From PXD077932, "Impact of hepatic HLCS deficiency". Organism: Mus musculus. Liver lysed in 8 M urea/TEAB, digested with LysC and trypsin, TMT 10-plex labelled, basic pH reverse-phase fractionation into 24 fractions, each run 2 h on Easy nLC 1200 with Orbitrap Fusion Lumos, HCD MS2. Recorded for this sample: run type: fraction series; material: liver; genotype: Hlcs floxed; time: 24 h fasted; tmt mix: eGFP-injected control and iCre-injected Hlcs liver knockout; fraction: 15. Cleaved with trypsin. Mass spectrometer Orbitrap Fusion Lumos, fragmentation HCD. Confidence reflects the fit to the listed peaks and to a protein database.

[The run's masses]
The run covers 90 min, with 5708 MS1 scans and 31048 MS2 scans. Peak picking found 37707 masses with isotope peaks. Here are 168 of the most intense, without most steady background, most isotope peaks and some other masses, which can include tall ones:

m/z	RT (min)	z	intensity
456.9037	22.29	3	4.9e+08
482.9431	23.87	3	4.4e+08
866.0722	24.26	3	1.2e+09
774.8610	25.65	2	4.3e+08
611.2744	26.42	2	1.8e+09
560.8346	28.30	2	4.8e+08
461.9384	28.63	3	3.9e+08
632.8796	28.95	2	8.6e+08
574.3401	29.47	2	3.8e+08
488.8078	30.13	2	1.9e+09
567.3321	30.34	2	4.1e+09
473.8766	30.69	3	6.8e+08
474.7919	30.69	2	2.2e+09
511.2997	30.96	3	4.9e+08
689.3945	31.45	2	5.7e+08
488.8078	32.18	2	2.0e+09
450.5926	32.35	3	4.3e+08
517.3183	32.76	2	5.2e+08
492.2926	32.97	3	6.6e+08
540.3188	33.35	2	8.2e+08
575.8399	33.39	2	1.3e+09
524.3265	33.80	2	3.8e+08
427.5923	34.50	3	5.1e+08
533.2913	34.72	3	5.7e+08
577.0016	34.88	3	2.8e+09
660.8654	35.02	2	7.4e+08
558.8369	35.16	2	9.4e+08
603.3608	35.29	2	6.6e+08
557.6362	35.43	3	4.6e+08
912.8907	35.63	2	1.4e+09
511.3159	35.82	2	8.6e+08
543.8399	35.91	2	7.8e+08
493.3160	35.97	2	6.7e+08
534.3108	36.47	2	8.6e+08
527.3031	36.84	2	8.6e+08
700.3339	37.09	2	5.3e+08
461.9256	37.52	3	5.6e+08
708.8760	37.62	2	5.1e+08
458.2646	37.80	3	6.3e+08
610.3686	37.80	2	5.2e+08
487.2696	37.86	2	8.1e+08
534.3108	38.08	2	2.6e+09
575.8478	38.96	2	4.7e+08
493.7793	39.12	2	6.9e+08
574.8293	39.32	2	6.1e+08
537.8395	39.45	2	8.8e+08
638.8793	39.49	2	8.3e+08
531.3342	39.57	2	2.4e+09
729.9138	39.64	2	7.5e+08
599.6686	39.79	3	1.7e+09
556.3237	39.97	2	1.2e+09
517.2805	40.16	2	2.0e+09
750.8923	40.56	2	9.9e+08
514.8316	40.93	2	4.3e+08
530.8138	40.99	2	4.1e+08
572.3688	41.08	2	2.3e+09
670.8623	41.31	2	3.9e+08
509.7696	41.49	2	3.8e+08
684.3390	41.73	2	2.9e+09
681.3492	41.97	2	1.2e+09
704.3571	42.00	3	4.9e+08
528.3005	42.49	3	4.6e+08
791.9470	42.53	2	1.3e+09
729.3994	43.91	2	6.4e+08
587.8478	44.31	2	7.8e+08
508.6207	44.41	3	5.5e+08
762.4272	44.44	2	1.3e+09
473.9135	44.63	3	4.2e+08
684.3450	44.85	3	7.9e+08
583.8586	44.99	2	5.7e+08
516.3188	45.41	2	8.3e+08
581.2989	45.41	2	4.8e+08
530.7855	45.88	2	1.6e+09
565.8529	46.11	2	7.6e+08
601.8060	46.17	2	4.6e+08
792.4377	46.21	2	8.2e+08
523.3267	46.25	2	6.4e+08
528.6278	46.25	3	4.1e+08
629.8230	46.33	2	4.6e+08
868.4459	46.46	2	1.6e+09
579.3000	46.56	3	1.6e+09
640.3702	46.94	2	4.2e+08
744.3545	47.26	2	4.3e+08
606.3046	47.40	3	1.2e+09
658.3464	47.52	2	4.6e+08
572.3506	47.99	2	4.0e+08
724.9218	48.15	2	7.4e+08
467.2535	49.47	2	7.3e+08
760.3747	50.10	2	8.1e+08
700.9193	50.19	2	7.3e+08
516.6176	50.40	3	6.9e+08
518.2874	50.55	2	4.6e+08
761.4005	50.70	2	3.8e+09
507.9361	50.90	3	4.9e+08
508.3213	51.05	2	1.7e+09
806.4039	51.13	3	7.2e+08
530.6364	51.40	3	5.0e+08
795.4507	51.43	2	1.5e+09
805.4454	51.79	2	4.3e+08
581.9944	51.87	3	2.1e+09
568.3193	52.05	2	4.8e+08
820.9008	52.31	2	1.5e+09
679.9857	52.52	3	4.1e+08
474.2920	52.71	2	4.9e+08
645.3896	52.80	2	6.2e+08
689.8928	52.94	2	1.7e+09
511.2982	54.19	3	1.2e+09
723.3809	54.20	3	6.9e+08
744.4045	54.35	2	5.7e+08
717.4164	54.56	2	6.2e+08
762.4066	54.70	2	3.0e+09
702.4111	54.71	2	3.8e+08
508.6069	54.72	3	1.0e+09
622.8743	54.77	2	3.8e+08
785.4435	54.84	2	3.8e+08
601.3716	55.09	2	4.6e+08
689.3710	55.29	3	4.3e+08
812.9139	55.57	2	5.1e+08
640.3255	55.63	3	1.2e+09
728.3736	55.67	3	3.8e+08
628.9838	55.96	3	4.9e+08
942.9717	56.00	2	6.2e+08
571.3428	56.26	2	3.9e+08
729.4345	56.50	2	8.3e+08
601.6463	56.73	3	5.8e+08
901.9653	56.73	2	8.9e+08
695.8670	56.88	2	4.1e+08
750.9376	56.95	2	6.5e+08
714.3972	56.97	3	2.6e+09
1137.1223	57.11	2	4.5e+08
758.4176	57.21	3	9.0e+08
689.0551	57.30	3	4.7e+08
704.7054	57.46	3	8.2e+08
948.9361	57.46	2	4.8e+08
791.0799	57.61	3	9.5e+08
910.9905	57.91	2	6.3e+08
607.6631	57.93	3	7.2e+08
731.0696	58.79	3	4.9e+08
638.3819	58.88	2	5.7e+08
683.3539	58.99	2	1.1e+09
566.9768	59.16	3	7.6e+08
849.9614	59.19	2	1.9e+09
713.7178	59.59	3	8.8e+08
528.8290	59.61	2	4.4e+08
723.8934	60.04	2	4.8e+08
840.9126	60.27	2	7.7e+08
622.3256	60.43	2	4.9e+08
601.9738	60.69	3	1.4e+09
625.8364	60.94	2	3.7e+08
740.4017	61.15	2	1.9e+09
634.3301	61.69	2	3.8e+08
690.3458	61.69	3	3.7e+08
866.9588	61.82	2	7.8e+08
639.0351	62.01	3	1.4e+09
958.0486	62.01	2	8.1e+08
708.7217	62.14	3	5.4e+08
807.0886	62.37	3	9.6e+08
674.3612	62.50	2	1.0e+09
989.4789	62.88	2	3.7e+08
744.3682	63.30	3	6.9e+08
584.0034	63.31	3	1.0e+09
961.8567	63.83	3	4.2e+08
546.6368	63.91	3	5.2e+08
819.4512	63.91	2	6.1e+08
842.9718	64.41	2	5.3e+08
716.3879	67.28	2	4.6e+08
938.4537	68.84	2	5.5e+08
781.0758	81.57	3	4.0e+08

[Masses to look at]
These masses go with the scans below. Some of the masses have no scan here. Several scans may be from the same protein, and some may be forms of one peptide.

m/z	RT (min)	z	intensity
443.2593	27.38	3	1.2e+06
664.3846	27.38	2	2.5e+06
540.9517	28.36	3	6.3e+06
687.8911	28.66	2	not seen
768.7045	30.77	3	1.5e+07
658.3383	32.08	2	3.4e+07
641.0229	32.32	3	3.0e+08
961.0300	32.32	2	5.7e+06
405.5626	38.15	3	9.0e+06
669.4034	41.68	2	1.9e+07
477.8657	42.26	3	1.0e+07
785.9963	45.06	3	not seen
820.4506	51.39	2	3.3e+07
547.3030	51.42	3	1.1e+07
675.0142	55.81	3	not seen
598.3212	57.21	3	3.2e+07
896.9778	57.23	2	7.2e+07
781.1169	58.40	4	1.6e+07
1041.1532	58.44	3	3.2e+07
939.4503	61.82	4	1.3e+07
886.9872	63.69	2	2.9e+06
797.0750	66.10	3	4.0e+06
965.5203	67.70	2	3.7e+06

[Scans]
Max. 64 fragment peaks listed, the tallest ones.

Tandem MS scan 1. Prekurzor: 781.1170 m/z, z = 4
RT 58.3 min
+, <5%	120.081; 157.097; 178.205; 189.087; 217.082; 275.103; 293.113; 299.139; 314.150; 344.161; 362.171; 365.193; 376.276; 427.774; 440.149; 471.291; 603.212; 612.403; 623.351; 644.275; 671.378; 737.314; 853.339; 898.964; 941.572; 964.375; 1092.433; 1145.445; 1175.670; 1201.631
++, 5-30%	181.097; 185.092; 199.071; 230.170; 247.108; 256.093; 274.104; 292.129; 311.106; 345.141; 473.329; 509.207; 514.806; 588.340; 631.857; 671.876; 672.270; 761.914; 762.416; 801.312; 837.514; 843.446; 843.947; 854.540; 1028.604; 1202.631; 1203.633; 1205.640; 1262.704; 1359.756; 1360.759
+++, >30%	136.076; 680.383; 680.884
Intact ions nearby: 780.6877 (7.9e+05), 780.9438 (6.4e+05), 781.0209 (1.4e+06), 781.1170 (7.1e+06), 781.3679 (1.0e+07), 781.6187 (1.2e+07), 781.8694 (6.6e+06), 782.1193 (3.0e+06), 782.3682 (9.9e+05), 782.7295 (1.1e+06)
Fragment ions:
ion	m/z
y1	376.276
y2	473.329
y5	854.540
y5^2+	427.774
y6	941.572
y6^2+	471.291
y7	1028.604
y7^2+	514.806
y8	1175.670
y8^2+	588.340
y9	1262.704
y9^2+	631.857
y10	1359.756
y10^2+	680.383
y11^2+	761.914
y12^2+	843.446
b2	217.082
b3	274.104
b4	345.141
b8	853.339
b10	1145.445
y3-NH3	612.403
y5-NH3	837.514
y10-H2O^2+	671.378
y13-NH3^2+	898.964
b2-H2O	199.071
b3-H2O	256.093
a2	189.087
int PS-CO	157.097
int PS	185.092
int YE-H2O	275.103
int YQ	292.129
int YE	293.113
int YM[Oxidation]	311.106
int PTY-H2O	344.161
int PTY	362.171
int M[Oxidation]YE	440.149
int PTYM[Oxidation]	509.207
int YM[Oxidation]YE	603.212
int PTYM[Oxidation]Y	672.270
int PTYM[Oxidation]YE	801.312
imm(F)	120.081
imm(Y)	136.076
tag ion	230.170
y10^2+ isotope	680.884
y11^2+ isotope	762.416
y12^2+ isotope	843.947
y10 isotope	1360.759
Likeliest peptide: DTGAPTYM[Oxidation]YEYQYYPSFSSPQRPK[TMT6plex] - strong

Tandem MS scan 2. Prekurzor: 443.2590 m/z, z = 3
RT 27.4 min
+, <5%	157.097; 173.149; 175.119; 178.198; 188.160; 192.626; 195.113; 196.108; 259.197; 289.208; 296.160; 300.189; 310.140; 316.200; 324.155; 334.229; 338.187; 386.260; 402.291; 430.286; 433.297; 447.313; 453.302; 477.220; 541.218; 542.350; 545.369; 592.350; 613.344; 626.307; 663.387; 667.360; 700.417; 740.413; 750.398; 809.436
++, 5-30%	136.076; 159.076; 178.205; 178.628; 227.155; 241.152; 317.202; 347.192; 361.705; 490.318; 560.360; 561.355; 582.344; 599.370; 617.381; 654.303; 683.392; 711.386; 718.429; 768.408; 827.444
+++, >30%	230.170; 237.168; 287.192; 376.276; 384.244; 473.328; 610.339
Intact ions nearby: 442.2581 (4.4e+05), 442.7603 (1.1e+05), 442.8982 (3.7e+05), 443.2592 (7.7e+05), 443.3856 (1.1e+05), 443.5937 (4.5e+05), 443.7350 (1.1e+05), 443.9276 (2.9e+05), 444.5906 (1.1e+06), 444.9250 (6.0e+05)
Fragment ions:
ion	m/z
y1	376.276
y2	473.328
y2^2+	237.168
y3	560.360
y4	617.381
y5	718.429
b1	287.192
b2	384.244
b4	610.339
b5	711.386
b6	768.408
y3-H2O	542.350
y4-H2O	599.370
y4-H2O^2+	300.189
y5-H2O	700.417
b6-H2O	750.398
a1	259.197
a3	453.302
a4	582.344
a5	683.392
a6	740.413
int TG	159.076
int PP	195.113
int PPE	324.155
tag ion	230.170
Likeliest peptide: [TMT6plex]-GPPETGSPK[TMT6plex] - very strong

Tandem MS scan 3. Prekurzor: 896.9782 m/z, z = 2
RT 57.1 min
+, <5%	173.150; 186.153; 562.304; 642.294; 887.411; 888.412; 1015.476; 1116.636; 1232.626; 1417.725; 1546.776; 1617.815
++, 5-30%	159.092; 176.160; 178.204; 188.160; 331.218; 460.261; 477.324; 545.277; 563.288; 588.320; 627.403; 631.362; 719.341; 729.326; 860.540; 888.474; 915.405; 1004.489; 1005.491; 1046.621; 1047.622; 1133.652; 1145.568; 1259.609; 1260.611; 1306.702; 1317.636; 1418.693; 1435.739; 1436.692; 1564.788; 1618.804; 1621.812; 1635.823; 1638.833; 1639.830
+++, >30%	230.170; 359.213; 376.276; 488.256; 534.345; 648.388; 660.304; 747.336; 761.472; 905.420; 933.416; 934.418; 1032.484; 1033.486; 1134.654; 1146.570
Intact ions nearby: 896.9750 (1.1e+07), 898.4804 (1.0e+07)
Fragment ions:
ion	m/z
y1	376.276
y2	477.324
y3	534.345
y4	648.388
y5	761.472
y6	860.540
y7	1046.621
y8	1133.652
b1	359.213
b2	488.256
b3	545.277
b4	660.304
b5	747.336
b6	933.416
b7	1032.484
b8	1145.568
b9	1259.609
y4-NH3	631.362
y11-NH3	1417.725
b4-H2O	642.294
b5-H2O	729.326
b6-H2O	915.405
a1	331.218
a2	460.261
a5	719.341
a6	905.420
a7	1004.489
imm(W)	159.092
tag ion	230.170
b6 isotope	934.418
Likeliest peptide: [TMT6plex]-EEGDSWVLNGTK[TMT6plex] - very strong

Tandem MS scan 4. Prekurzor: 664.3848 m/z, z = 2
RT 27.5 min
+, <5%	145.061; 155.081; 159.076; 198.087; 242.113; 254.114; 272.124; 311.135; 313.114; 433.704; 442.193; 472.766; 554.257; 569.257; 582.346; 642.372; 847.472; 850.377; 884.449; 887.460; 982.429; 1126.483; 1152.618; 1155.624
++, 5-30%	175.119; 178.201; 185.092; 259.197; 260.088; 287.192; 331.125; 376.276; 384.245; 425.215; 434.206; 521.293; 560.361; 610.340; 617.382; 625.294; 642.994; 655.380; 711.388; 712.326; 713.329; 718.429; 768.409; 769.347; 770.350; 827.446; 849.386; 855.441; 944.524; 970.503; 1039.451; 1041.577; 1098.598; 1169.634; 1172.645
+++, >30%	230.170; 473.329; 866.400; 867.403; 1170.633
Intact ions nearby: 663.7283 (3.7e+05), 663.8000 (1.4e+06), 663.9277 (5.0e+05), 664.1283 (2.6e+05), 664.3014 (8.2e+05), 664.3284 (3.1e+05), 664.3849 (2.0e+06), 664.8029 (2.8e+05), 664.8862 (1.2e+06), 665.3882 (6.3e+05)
The same neutral mass as scan 2, at another charge and at about the same time. Recurring here: scan 2's b4, b5, b6, y1, y2, y3, y4 and y5.
Fragment ions:
ion	m/z
y1	376.276
y2	473.329
y3	560.361
y4	617.382
y5	718.429
y6	847.472
y7	944.524
y7^2+	472.766
y8	1041.577
y8^2+	521.293
b1	287.192
b2	384.245
b4	610.340
b5	711.388
b6	768.409
b7	855.441
a1	259.197
a4	582.346
a7	827.446
parent-H2O^2+	655.380
int GSP	242.113
int PPETGS	569.257
tag ion	230.170
Likeliest peptide: [TMT6plex]-GPPETGSPK[TMT6plex] - very strong

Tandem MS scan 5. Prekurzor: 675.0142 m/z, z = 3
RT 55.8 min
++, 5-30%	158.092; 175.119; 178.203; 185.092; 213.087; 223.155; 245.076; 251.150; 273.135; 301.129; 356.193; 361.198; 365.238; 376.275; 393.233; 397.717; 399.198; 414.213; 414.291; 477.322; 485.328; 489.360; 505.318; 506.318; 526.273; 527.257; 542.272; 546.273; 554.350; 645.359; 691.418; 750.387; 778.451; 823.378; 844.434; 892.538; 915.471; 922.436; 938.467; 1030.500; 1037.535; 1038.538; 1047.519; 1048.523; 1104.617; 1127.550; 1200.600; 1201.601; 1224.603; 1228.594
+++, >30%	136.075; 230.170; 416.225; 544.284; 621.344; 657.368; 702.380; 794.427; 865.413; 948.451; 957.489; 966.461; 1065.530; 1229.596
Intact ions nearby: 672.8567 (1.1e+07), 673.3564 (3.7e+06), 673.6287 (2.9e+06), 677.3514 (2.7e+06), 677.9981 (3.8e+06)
Fragment ions:
ion	m/z
y1	175.119
y7	844.434
y8	915.471
y9	1030.500
y10	1127.550
y11	1224.603
b2	414.291
b3	485.328
b4	645.359
b5	702.380
y1-NH3	158.092
tag ion	230.170
Likeliest peptide: [TMT6plex]-LAAC[Carbamidomethyl]GPPPDAPC[Carbamidomethyl]AELVR - strong
Probable second peptide in the scan: [TMT6plex]-YLDEDTVYHLQPSGR [z=3] - y4 416.225, b2 506.318, y5 544.284, b3 621.344, y6 657.368, b4 750.387, y7 794.427, b5 865.413, y8 957.489, b6 966.461, b7 1065.530, b8 1228.594

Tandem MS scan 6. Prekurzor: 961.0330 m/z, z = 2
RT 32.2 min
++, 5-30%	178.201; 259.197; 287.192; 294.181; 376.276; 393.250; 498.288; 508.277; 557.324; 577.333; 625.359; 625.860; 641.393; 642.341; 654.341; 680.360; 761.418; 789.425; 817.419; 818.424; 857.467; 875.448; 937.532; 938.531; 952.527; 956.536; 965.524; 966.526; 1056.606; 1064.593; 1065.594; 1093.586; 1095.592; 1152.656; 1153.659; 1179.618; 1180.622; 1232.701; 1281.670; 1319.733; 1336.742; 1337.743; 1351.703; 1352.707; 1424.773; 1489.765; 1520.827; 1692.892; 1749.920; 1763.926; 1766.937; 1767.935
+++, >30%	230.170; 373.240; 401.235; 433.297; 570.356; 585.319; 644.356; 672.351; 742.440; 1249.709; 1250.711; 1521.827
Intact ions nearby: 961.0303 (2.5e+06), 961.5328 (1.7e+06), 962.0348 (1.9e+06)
Fragment ions:
ion	m/z
y1	376.276
y2	433.297
y3	570.356
y4	641.393
y5	742.440
y6	857.467
y7	956.536
y9	1152.656
y10	1249.709
y10^2+	625.359
y11	1336.742
y13	1520.827
b1	287.192
b2	401.235
b3	498.288
b4	585.319
b5	672.351
b8	965.524
b9	1064.593
b10	1179.618
b12	1351.703
y7-H2O	938.531
b5-H2O	654.341
a1	259.197
a2	373.240
a4	557.324
a5	644.356
a8	937.532
int PPV	294.181
int PPVV	393.250
int PPVVD	508.277
tag ion	230.170
Likeliest peptide: [TMT6plex]-GNPSSPPVVDTAHGK[TMT6plex] - very strong

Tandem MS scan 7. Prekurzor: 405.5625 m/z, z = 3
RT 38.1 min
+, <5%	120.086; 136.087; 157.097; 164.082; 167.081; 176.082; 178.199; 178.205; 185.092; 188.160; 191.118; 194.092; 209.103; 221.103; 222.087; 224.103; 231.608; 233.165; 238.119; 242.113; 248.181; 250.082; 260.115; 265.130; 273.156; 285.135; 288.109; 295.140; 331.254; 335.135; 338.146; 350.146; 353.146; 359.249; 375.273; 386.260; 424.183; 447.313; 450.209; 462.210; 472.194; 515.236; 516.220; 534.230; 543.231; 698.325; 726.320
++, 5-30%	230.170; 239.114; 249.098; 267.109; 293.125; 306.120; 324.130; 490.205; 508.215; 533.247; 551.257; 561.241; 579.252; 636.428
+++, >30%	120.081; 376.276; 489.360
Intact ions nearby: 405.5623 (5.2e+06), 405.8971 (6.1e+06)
Fragment ions:
ion	m/z
y1	376.276
y2	489.360
y3	636.428
b2	267.109
b3	324.130
b5	508.215
b6	579.252
b7	726.320
y1-NH3	359.249
b2-H2O	249.098
b3-H2O	306.120
b5-H2O	490.205
b6-H2O	561.241
a2	239.114
a6	551.257
a7	698.325
int PS-CO	157.097
int PS-H2O	167.081
int PS	185.092
int GPS-H2O	224.103
int GPS	242.113
imm(F)	120.081
tag ion	230.170
Likeliest peptide: HEGPSAFLK[TMT6plex] - very strong

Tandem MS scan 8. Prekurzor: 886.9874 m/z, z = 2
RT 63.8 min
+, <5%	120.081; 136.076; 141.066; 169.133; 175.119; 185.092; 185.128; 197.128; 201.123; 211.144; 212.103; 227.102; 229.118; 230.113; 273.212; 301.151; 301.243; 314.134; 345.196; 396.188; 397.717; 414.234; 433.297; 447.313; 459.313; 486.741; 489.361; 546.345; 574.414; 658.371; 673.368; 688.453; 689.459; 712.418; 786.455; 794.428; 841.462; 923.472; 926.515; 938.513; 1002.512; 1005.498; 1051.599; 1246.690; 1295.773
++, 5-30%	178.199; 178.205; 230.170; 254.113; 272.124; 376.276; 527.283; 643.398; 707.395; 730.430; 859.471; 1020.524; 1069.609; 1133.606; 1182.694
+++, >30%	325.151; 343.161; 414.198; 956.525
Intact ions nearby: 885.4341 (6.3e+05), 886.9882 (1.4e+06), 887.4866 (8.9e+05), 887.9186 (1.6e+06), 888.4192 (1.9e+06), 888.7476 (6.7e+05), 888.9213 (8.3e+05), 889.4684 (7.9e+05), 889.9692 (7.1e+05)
Fragment ions:
ion	m/z
y1	376.276
y4	707.395
y5	794.428
y6	923.472
y7	1020.524
y8	1133.606
y9	1246.690
b2	185.092
b3	272.124
b4	343.161
b5	414.198
b6	527.283
y2-CH4SO	459.313
y3-CH4SO	546.345
y4-CH4SO	643.398
y5-CH4SO	730.430
y6-CH4SO	859.471
y7-CH4SO	956.525
y7-H2O	1002.512
y8-CH4SO	1069.609
y9-CH4SO	1182.694
y10-CH4SO	1295.773
b3-H2O	254.113
b4-H2O	325.151
b5-H2O	396.188
int AL	185.128
int LP	211.144
int ASA-H2O	212.103
int PE	227.102
int ASA	230.113
int ASAA	301.151
int PES	314.134
tag ion	230.170
Likeliest peptide: [Acetyl]-AASAALILPESPSM[Oxidation]K[TMT6plex] - very strong

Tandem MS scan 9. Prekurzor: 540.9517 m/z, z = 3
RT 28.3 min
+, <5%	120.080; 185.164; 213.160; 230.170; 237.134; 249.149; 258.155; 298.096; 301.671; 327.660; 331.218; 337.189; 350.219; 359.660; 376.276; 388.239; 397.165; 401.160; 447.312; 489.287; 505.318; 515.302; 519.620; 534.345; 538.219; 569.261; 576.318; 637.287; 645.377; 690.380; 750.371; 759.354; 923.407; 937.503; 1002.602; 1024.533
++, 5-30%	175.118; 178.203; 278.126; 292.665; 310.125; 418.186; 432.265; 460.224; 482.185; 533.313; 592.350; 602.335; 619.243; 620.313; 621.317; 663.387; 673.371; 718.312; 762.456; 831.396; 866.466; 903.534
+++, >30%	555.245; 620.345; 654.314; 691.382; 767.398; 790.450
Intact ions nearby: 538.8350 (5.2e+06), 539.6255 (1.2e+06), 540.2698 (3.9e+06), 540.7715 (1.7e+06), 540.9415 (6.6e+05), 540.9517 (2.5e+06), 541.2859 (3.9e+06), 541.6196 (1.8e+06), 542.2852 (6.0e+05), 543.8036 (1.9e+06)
Fragment ions:
ion	m/z
y1	175.118
y3	482.185
y4	619.243
y4^2+	310.125
y5	718.312
y5^2+	359.660
y6	831.396
b1	331.218
b2	432.265
b3	533.313
b4	620.345
b5	691.382
b6	790.450
b7	903.534
b8	1002.602
y2-CH4SO	258.155
y3-CH4SO	418.186
y4-CH4SO	555.245
y4-CH4SO^2+	278.126
y5-CH4SO	654.314
y5-CH4SO^2+	327.660
y6-CH4SO	767.398
y7-CH4SO	866.466
y8-CH4SO	937.503
y9-CH4SO	1024.533
b3-H2O	515.302
b4-H2O	602.335
b5-H2O	673.371
a3	505.318
a4	592.350
a5	663.387
a6	762.456
parent-CH4SO^3+	519.620
int VI-CO	185.164
int VI	213.160
int VH	237.134
int HC[Carbamidomethyl]	298.096
int IVH	350.219
int VHC[Carbamidomethyl]	397.165
tag ion	230.170
Likeliest peptide: [TMT6plex]-TTTSAVIVHC[Carbamidomethyl]M[Oxidation]R - very strong

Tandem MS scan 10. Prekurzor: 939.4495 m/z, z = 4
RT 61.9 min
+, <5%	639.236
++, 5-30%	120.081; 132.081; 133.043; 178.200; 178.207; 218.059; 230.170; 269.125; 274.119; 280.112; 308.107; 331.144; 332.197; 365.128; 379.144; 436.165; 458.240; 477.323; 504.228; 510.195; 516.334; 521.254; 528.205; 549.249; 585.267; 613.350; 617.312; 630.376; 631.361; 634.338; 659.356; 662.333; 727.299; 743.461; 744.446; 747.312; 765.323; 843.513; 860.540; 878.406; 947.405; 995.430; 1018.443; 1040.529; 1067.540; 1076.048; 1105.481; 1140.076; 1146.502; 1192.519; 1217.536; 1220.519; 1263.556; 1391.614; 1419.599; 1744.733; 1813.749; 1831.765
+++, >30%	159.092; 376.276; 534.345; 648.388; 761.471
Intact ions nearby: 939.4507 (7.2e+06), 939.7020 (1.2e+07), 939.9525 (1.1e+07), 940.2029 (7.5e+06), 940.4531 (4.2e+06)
Relative to scan 3, this peptide measures about 1961.83 Da heavier. The peaks in common include scan 3's y1, y2, y3, y4, y5 and y6.
Fragment ions:
ion	m/z
y1	376.276
y2	477.323
y3	534.345
y4	648.388
y5	761.471
y6	860.540
y17^2+	1040.529
y18^2+	1076.048
y20^2+	1140.076
b3	331.144
b5	549.249
b6	662.333
b8	878.406
y3-H2O	516.334
y4-H2O	630.376
y4-NH3	631.361
y5-H2O	743.461
y5-NH3	744.446
y6-NH3	843.513
y18-NH3^2+	1067.540
a5	521.254
a6	634.338
int GC[Carbamidomethyl]	218.059
int PGN	269.125
int SW	274.119
int C[Carbamidomethyl]F-CO	280.112
int C[Carbamidomethyl]F	308.107
int FAL	332.197
int GC[Carbamidomethyl]F	365.128
int C[Carbamidomethyl]FA	379.144
int GC[Carbamidomethyl]FA	436.165
int PGNGSD	528.205
imm(F)	120.081
imm(C(cam))	133.043
imm(W)	159.092
tag ion	230.170
Likeliest peptide: IGC[Carbamidomethyl]FALSEPGNGSDAGAASTTAREEGDSWVLNGTK[TMT6plex] - strong

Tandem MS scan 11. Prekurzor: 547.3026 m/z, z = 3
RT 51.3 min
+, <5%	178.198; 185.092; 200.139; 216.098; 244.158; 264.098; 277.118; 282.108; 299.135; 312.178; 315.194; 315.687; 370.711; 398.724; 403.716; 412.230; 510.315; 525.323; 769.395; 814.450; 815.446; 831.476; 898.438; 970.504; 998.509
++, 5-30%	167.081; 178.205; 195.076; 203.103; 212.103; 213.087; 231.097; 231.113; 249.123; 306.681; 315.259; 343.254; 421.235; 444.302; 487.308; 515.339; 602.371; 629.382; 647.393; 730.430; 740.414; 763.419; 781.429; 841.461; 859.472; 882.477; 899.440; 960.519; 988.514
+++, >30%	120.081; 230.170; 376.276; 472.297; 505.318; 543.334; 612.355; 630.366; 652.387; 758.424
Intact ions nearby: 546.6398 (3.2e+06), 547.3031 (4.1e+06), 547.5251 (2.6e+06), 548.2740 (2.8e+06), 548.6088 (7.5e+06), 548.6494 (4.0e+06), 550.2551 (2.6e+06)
Fragment ions:
ion	m/z
y1	376.276
y2	505.318
y3	652.387
y4	781.429
y5	882.477
b1	343.254
b2	472.297
b3	543.334
b4	630.366
b5	758.424
b6	859.472
b7	988.514
y2-H2O	487.308
y2-H2O^2+	244.158
y4-H2O	763.419
b3-H2O	525.323
b4-H2O	612.355
b5-H2O	740.414
b6-H2O	841.461
b7-H2O	970.504
a1	315.259
a2	444.302
a3	515.339
a4	602.371
a5	730.430
a6	831.476
a7	960.519
int TE-CO	203.103
int TE-H2O	213.087
int SQ	216.098
int TE	231.097
int EF-CO	249.123
int EF	277.118
imm(F)	120.081
tag ion	230.170
Likeliest peptide: [TMT6plex]-IEASQTEFEK[TMT6plex] - very strong

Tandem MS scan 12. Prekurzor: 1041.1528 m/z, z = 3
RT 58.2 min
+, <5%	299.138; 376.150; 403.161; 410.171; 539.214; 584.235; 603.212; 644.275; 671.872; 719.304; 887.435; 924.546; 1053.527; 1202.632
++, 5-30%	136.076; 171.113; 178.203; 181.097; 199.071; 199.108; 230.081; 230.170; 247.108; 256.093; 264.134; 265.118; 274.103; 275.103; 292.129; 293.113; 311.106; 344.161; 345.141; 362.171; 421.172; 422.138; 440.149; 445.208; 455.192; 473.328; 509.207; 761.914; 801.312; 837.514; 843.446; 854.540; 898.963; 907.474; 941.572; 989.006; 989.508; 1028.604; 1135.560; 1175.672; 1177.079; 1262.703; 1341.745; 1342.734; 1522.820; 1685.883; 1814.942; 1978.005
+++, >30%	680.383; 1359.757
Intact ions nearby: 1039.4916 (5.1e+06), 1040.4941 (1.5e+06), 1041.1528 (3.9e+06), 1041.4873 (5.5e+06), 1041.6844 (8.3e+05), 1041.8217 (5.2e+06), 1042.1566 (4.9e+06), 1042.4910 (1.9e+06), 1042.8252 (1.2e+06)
Same neutral mass as scan 1, at another charge and at about the same time. Recurring here: scan 1's y6, y7, y8, y9, y10, y10^2+, y11^2+ and y12^2+.
Fragment ions:
ion	m/z
y2	473.328
y5	854.540
y6	941.572
y7	1028.604
y8	1175.672
y9	1262.703
y10	1359.757
y10^2+	680.383
y11	1522.820
y11^2+	761.914
y12	1685.883
y12^2+	843.446
y13^2+	907.474
y14^2+	989.006
y15^2+	1053.527
b3	274.103
b4	345.141
y5-NH3	837.514
y6-NH3	924.546
y10-H2O	1341.745
y10-NH3	1342.734
y10-NH3^2+	671.872
y13-NH3^2+	898.963
b2-H2O	199.071
b3-H2O	256.093
int PT-CO	171.113
int PT-H2O	181.097
int PT	199.108
int TY-H2O	247.108
int YQ-CO	264.134
int TY	265.118
int YE-H2O	275.103
int YQ	292.129
int YE	293.113
int YM[Oxidation]	311.106
int PTY-H2O	344.161
int PTY	362.171
int EYQ-H2O	403.161
int EYQ	421.172
int M[Oxidation]YE-H2O	422.138
int M[Oxidation]YE	440.149
int YQY	455.192
int PTYM[Oxidation]	509.207
int YEYQ	584.235
int YM[Oxidation]YE	603.212
int PTYM[Oxidation]YE	801.312
imm(Y)	136.076
tag ion	230.170
y14^2+ isotope	989.508
Likeliest peptide: DTGAPTYM[Oxidation]YEYQYYPSFSSPQRPK[TMT6plex] - strong

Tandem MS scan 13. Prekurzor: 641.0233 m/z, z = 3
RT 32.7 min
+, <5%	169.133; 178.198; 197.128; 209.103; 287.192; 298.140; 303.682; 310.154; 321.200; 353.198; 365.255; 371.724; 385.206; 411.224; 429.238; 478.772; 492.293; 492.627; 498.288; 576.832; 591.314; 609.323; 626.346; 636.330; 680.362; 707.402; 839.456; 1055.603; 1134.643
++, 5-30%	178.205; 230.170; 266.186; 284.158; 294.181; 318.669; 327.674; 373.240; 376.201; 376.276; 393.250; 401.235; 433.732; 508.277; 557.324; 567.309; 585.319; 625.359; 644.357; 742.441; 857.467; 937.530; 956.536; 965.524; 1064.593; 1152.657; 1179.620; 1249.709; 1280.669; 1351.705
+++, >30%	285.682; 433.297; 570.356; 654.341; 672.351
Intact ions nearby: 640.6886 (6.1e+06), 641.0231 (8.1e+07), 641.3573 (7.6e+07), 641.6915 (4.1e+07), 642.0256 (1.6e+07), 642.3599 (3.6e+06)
Same neutral mass as scan 6, in a different charge state and at about the same time. Shared peaks include scan 6's y2, y3, y5, y6, y7, y9, y10 and y10^2+.
Fragment ions:
ion	m/z
y1	376.276
y2	433.297
y3	570.356
y3^2+	285.682
y4^2+	321.200
y5	742.441
y5^2+	371.724
y6	857.467
y6^2+	429.238
y7	956.536
y7^2+	478.772
y8	1055.603
y9	1152.657
y9^2+	576.832
y10	1249.709
y10^2+	625.359
b1	287.192
b2	401.235
b3	498.288
b4	585.319
b5	672.351
b8	965.524
b9	1064.593
b10	1179.620
b11	1280.669
b12	1351.705
y6-H2O	839.456
y9-H2O	1134.643
b4-H2O	567.309
b5-H2O	654.341
a2	373.240
a4	557.324
a5	644.357
a8	937.530
int PV-CO	169.133
int PV	197.128
int AH	209.103
int PPV	294.181
int PPVV	393.250
int PVVD	411.224
int PPVVD	508.277
int PPVVDT	609.323
tag ion	230.170
Likeliest peptide: [TMT6plex]-GNPSSPPVVDTAHGK[TMT6plex] - very strong

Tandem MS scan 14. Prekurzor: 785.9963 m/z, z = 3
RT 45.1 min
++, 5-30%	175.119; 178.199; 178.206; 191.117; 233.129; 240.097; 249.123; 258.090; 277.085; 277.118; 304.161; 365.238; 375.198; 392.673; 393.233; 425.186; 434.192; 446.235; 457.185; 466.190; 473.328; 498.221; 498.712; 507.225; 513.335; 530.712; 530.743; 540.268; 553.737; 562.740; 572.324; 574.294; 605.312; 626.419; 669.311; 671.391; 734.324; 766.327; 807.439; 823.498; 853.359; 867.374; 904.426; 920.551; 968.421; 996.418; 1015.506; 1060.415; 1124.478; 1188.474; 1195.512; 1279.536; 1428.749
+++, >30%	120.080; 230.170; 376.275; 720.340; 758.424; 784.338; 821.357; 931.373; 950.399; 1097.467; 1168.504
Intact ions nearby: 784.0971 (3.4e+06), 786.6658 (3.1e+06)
Fragment ions:
ion	m/z
y1	175.119
y2	304.161
y3	375.198
y4	446.235
y5	574.294
y6	734.324
y7	821.357
y8	950.399
y9	1097.467
y10	1168.504
b1	393.233
b2	540.268
b3	669.311
b4	784.338
b5	931.373
b6	1060.415
b7	1188.474
y11-NH3	1279.536
b3-CH4SO	605.312
b4-CH4SO	720.340
b4-H2O	766.327
b5-CH4SO	867.374
b6-CH4SO	996.418
b7-CH4SO	1124.478
b8-CH4SO	1195.512
a1	365.238
int FE-CO	249.123
int M[Oxidation]E	277.085
int FE	277.118
imm(F)	120.080
tag ion	230.170
Likeliest peptide: [TMT6plex]-YM[Oxidation]EDM[Oxidation]EQAFESC[Carbamidomethyl]QAAER - very strong

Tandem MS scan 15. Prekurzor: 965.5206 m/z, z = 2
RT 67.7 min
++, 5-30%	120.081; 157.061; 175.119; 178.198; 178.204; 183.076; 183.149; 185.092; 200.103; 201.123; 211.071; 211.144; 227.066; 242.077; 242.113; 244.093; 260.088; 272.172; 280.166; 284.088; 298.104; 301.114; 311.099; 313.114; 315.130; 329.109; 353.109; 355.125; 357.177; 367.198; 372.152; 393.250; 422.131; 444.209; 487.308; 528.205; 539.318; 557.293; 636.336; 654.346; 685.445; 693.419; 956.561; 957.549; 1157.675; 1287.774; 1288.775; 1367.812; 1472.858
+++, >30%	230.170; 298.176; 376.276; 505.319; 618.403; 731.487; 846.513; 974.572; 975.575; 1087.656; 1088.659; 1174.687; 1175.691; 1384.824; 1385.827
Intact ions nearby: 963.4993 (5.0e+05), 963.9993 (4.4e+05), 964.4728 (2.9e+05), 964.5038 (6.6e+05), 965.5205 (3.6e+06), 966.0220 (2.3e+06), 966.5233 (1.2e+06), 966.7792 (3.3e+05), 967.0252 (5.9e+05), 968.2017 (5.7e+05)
Fragment ions:
ion	m/z
y1	376.276
y2	505.319
y3	618.403
y4	731.487
y5	846.513
y6	974.572
y7	1087.656
y8	1174.687
y9	1287.774
y10	1384.824
b2	200.103
b3	315.130
b4	372.152
y2-H2O	487.308
y6-H2O	956.561
y6-NH3	957.549
b2-NH3	183.076
b3-NH3	298.104
b4-NH3	355.125
b6-H2O	528.205
int PL-CO	183.149
int SP	185.092
int LS	201.123
int PL	211.144
int DGS-H2O	242.077
int QD	244.093
int DGS	260.088
int SPL-H2O	280.166
int SPL	298.176
int QDG	301.114
int LQD	357.177
int SLQD	444.209
int PLSLQ	539.318
int PLSLQD	654.346
tag ion	230.170
y6 isotope	975.575
y7 isotope	1088.659
Likeliest peptide: AQDGSSPLSLQDLIEK[TMT6plex] - very strong

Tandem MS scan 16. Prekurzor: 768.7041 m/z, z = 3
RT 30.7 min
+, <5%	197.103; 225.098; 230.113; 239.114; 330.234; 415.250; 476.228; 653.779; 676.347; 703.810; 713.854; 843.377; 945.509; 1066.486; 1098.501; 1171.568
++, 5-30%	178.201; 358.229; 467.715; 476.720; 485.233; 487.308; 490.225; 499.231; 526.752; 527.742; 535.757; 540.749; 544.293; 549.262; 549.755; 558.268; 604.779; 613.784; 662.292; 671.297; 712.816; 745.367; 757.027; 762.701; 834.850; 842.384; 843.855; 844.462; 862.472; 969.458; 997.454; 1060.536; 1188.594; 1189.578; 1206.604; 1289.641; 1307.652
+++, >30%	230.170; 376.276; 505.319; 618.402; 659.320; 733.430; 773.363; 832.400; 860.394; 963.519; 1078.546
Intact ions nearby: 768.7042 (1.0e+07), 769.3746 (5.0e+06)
Fragment ions:
ion	m/z
y1	376.276
y2	505.319
y3	618.402
y4	733.430
y5	862.472
y6	963.519
y7	1078.546
y8	1206.604
y9	1307.652
b1	358.229
b2	415.250
b3	544.293
b4	659.320
b5	773.363
b6	860.394
b7	997.454
b7^2+	499.231
b8	1098.501
b8^2+	549.755
b9^2+	613.784
b10^2+	671.297
b13^2+	843.855
y2-H2O	487.308
y5-H2O	844.462
y6-H2O	945.509
y7-H2O	1060.536
y8-H2O	1188.594
y8-NH3	1189.578
y9-H2O	1289.641
y10-H2O^2+	713.854
b6-H2O	842.384
b7-H2O^2+	490.225
b8-H2O^2+	540.749
b9-H2O^2+	604.779
b10-H2O^2+	662.292
b11-H2O^2+	712.816
b13-H2O^2+	834.850
a1	330.234
a5	745.367
a6	832.400
a7	969.458
parent-H2O^3+	762.701
int SH-CO	197.103
int SH	225.098
int TQ	230.113
int HT	239.114
tag ion	230.170
Likeliest peptide: [TMT6plex]-QGEDNSHTQDTEDLEK[TMT6plex] - very strong

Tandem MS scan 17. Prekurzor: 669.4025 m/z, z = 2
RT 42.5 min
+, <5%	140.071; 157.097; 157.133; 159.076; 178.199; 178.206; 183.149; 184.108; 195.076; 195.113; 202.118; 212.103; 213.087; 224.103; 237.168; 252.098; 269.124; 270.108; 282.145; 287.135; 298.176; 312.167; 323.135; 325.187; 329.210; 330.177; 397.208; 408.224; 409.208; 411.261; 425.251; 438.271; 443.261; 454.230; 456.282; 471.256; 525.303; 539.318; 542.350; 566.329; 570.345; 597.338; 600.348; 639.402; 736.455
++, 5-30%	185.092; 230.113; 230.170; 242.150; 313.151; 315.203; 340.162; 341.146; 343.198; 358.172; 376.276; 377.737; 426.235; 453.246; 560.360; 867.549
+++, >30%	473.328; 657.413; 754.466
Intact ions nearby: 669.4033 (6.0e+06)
Fragment ions:
ion	m/z
y1	376.276
y2	473.328
y3	560.360
y4	657.413
y5	754.466
y5^2+	377.737
y6	867.549
b2	230.113
b3	287.135
b4	358.172
b5	471.256
y3-H2O	542.350
y4-H2O	639.402
y5-H2O	736.455
b2-H2O	212.103
b2-NH3	213.087
b3-H2O	269.124
b3-NH3	270.108
b4-H2O	340.162
b4-NH3	341.146
b5-H2O	453.246
b5-NH3	454.230
b6-H2O	566.329
a2	202.118
a4	330.177
a5	443.261
int PS-CO	157.097
int TG	159.076
int PS	185.092
int PP	195.113
int GAI	242.150
int PPS	282.145
int TGAI	343.198
tag ion	230.170
Likeliest peptide: QTGAILPPSPK[TMT6plex] - very strong

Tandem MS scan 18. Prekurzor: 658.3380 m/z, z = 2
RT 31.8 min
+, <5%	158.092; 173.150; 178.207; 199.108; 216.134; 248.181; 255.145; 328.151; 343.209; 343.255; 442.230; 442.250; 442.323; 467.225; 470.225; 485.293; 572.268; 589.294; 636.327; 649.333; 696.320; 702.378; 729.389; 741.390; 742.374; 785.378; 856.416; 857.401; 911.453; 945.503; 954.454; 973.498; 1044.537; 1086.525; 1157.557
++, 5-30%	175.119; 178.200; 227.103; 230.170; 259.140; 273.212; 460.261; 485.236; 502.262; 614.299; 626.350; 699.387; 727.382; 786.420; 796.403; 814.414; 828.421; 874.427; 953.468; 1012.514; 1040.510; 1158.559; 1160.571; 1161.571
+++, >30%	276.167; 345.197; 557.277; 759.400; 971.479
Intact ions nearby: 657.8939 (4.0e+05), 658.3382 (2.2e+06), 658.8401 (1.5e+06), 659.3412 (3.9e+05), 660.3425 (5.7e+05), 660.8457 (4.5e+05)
Fragment ions:
ion	m/z
y1	175.119
y2	276.167
y4	502.262
y5	589.294
y6	702.378
y7	759.400
y8	874.427
y9	971.479
b1	345.197
b2	442.250
b3	557.277
b4	614.299
b5	727.382
b6	814.414
b8	1040.510
y1-NH3	158.092
y2-NH3	259.140
y4-NH3	485.236
y5-NH3	572.268
y7-H2O	741.390
y7-NH3	742.374
y8-H2O	856.416
y8-NH3	857.401
y9-H2O	953.468
y9-NH3	954.454
b6-H2O	796.403
a5	699.387
a6	786.420
a8	1012.514
parent-H2O^2+	649.333
int PE-CO	199.108
int PE	227.103
int PET	328.151
int PN[Deamidated]GLS	470.225
tag ion	230.170
Likeliest peptide: [TMT6plex]-DPN[Deamidated]GLSPETR - very strong

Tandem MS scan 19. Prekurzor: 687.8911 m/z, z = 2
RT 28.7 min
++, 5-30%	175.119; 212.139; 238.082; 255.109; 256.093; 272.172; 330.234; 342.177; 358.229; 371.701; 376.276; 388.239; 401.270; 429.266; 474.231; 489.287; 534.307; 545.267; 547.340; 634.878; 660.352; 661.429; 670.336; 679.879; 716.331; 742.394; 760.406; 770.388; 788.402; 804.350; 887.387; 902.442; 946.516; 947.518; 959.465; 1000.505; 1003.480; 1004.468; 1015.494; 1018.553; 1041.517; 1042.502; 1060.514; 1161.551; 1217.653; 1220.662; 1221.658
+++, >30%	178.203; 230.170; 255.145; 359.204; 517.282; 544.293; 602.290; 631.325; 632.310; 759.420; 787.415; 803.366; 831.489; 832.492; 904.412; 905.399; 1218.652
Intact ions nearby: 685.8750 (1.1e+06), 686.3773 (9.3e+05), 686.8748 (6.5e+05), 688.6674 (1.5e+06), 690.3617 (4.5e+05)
Fragment ions:
ion	m/z
y1	376.276
y3	547.340
y6	831.489
y7	946.516
b1	358.229
b2	429.266
b3	544.293
a1	330.234
a2	401.270
tag ion	230.170
Likeliest peptide: [TMT6plex]-QAN[Deamidated]GNLGNK[TMT6plex] - weak

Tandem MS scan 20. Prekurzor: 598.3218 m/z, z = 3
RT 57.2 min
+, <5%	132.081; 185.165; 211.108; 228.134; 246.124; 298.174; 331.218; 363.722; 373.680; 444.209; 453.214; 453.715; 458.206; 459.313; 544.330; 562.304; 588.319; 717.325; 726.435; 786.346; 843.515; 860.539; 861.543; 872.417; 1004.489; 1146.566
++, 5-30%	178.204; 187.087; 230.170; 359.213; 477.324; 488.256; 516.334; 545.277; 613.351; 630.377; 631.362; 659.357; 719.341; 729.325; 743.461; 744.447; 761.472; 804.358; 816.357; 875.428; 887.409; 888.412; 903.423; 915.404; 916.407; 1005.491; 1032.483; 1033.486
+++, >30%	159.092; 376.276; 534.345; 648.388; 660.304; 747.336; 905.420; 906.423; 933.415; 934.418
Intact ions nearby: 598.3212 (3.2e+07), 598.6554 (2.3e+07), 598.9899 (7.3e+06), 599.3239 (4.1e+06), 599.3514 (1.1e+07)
The same neutral mass as scan 3, in a different charge state and at about the same time. Recurring here: that scan's b6, b7, y1, y2, y3, y4, y5 and y6.
Fragment ions:
ion	m/z
y1	376.276
y2	477.324
y3	534.345
y4	648.388
y5	761.472
y6	860.539
b1	359.213
b2	488.256
b3	545.277
b4	660.304
b5	747.336
b6	933.415
b7	1032.483
y2-H2O	459.313
y3-H2O	516.334
y4-H2O	630.377
y4-NH3	631.362
y5-H2O	743.461
y5-NH3	744.447
y6-NH3	843.515
b5-H2O	729.325
b6-H2O	915.404
a1	331.218
a5	719.341
a6	905.420
a7	1004.489
int LN	228.134
imm(W)	159.092
tag ion	230.170
a6 isotope	906.423
b6 isotope	934.418
Likeliest peptide: [TMT6plex]-EEGDSWVLNGTK[TMT6plex] - very strong

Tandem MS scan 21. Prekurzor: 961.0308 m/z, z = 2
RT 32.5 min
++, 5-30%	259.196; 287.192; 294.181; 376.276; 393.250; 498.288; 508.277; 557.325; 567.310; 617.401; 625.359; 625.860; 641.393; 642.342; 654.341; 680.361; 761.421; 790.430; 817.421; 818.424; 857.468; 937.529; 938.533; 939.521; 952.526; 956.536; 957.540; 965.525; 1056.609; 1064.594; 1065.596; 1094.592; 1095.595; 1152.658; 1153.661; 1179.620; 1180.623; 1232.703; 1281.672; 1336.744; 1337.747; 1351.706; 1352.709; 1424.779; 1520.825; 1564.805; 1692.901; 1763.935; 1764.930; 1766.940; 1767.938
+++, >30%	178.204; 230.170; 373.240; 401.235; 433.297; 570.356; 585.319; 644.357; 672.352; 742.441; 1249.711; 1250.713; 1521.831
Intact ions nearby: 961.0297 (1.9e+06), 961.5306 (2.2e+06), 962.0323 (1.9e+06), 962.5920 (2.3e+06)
Same neutral mass as scan 13, at another charge and at about the same time. The peaks in common include scan 13's y2, y3, y5, y6, y7, y9, y10 and y10^2+.
Fragment ions:
ion	m/z
y1	376.276
y2	433.297
y3	570.356
y4	641.393
y5	742.441
y6	857.468
y7	956.536
y9	1152.658
y10	1249.711
y10^2+	625.359
y11	1336.744
y13	1520.825
b1	287.192
b2	401.235
b3	498.288
b4	585.319
b5	672.352
b8	965.525
b9	1064.594
b10	1179.620
b12	1351.706
y7-H2O	938.533
b4-H2O	567.310
b5-H2O	654.341
a1	259.196
a2	373.240
a4	557.325
a5	644.357
a8	937.529
parent-NH3^2+	952.526
int PPV	294.181
int PPVV	393.250
int PPVVD	508.277
tag ion	230.170
y7 isotope	957.540
Likeliest peptide: [TMT6plex]-GNPSSPPVVDTAHGK[TMT6plex] - very strong

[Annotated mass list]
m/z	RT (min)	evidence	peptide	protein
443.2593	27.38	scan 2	[TMT6plex]-GPPETGSPK[TMT6plex]	Ank1
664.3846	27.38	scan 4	[TMT6plex]-GPPETGSPK[TMT6plex]	Ank1
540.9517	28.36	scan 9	[TMT6plex]-TTTSAVIVHC[Carbamidomethyl]M[Oxidation]R	Ces1f
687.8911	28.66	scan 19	[TMT6plex]-QAN[Deamidated]GNLGNK[TMT6plex] (uncertain)	Ank1, if the peptide is right
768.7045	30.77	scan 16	[TMT6plex]-QGEDNSHTQDTEDLEK[TMT6plex]	Mtdh
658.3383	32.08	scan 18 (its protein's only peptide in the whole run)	[TMT6plex]-DPN[Deamidated]GLSPETR	Rbp4 (rests on one peptide)
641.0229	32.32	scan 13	[TMT6plex]-GNPSSPPVVDTAHGK[TMT6plex]	Ces1f
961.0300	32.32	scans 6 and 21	[TMT6plex]-GNPSSPPVVDTAHGK[TMT6plex]	Ces1f
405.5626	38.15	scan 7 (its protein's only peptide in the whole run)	HEGPSAFLK[TMT6plex]	Slc25a22 (rests on one peptide)
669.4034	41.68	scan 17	QTGAILPPSPK[TMT6plex]	Dbt
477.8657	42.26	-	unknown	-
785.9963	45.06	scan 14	[TMT6plex]-YM[Oxidation]EDM[Oxidation]EQAFESC[Carbamidomethyl]QAAER	Pacsin3
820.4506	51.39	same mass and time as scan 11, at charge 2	[TMT6plex]-IEASQTEFEK[TMT6plex]	Sec31a
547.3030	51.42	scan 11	[TMT6plex]-IEASQTEFEK[TMT6plex]	Sec31a
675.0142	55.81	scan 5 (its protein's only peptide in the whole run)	[TMT6plex]-LAAC[Carbamidomethyl]GPPPDAPC[Carbamidomethyl]AELVR	Igfbp2 (rests on one peptide)
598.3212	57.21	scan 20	[TMT6plex]-EEGDSWVLNGTK[TMT6plex]	Acads
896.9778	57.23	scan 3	[TMT6plex]-EEGDSWVLNGTK[TMT6plex]	Acads
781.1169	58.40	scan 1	DTGAPTYM[Oxidation]YEYQYYPSFSSPQRPK[TMT6plex]	Ces1f
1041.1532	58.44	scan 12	DTGAPTYM[Oxidation]YEYQYYPSFSSPQRPK[TMT6plex]	Ces1f
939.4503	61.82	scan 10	IGC[Carbamidomethyl]FALSEPGNGSDAGAASTTAREEGDSWVLNGTK[TMT6plex]	Acads
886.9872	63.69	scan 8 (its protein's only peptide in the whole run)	[Acetyl]-AASAALILPESPSM[Oxidation]K[TMT6plex]	Commd10 (rests on one peptide)
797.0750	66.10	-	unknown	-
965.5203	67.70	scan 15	AQDGSSPLSLQDLIEK[TMT6plex]	Sec31a

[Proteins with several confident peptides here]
- Scans 1, 6, 9, 12, 13 and 21: 3 peptides of Carboxylesterase 1F (Ces1f, Q91WU0). These scans cover residues 18-32, 275-286 and 437-460 of its 561 residues.
- Scans 3, 10 and 20: 2 peptides of Short-chain specific acyl-CoA dehydrogenase, mitochondrial (Acads, Q07417). These scans cover residues 149-183 of its 412 residues.
- Scans 11 and 15: 2 peptides of Protein transport protein Sec31A (Sec31a, Q3UPL0). These scans cover residues 461-470 and 707-722 of its 1230 residues.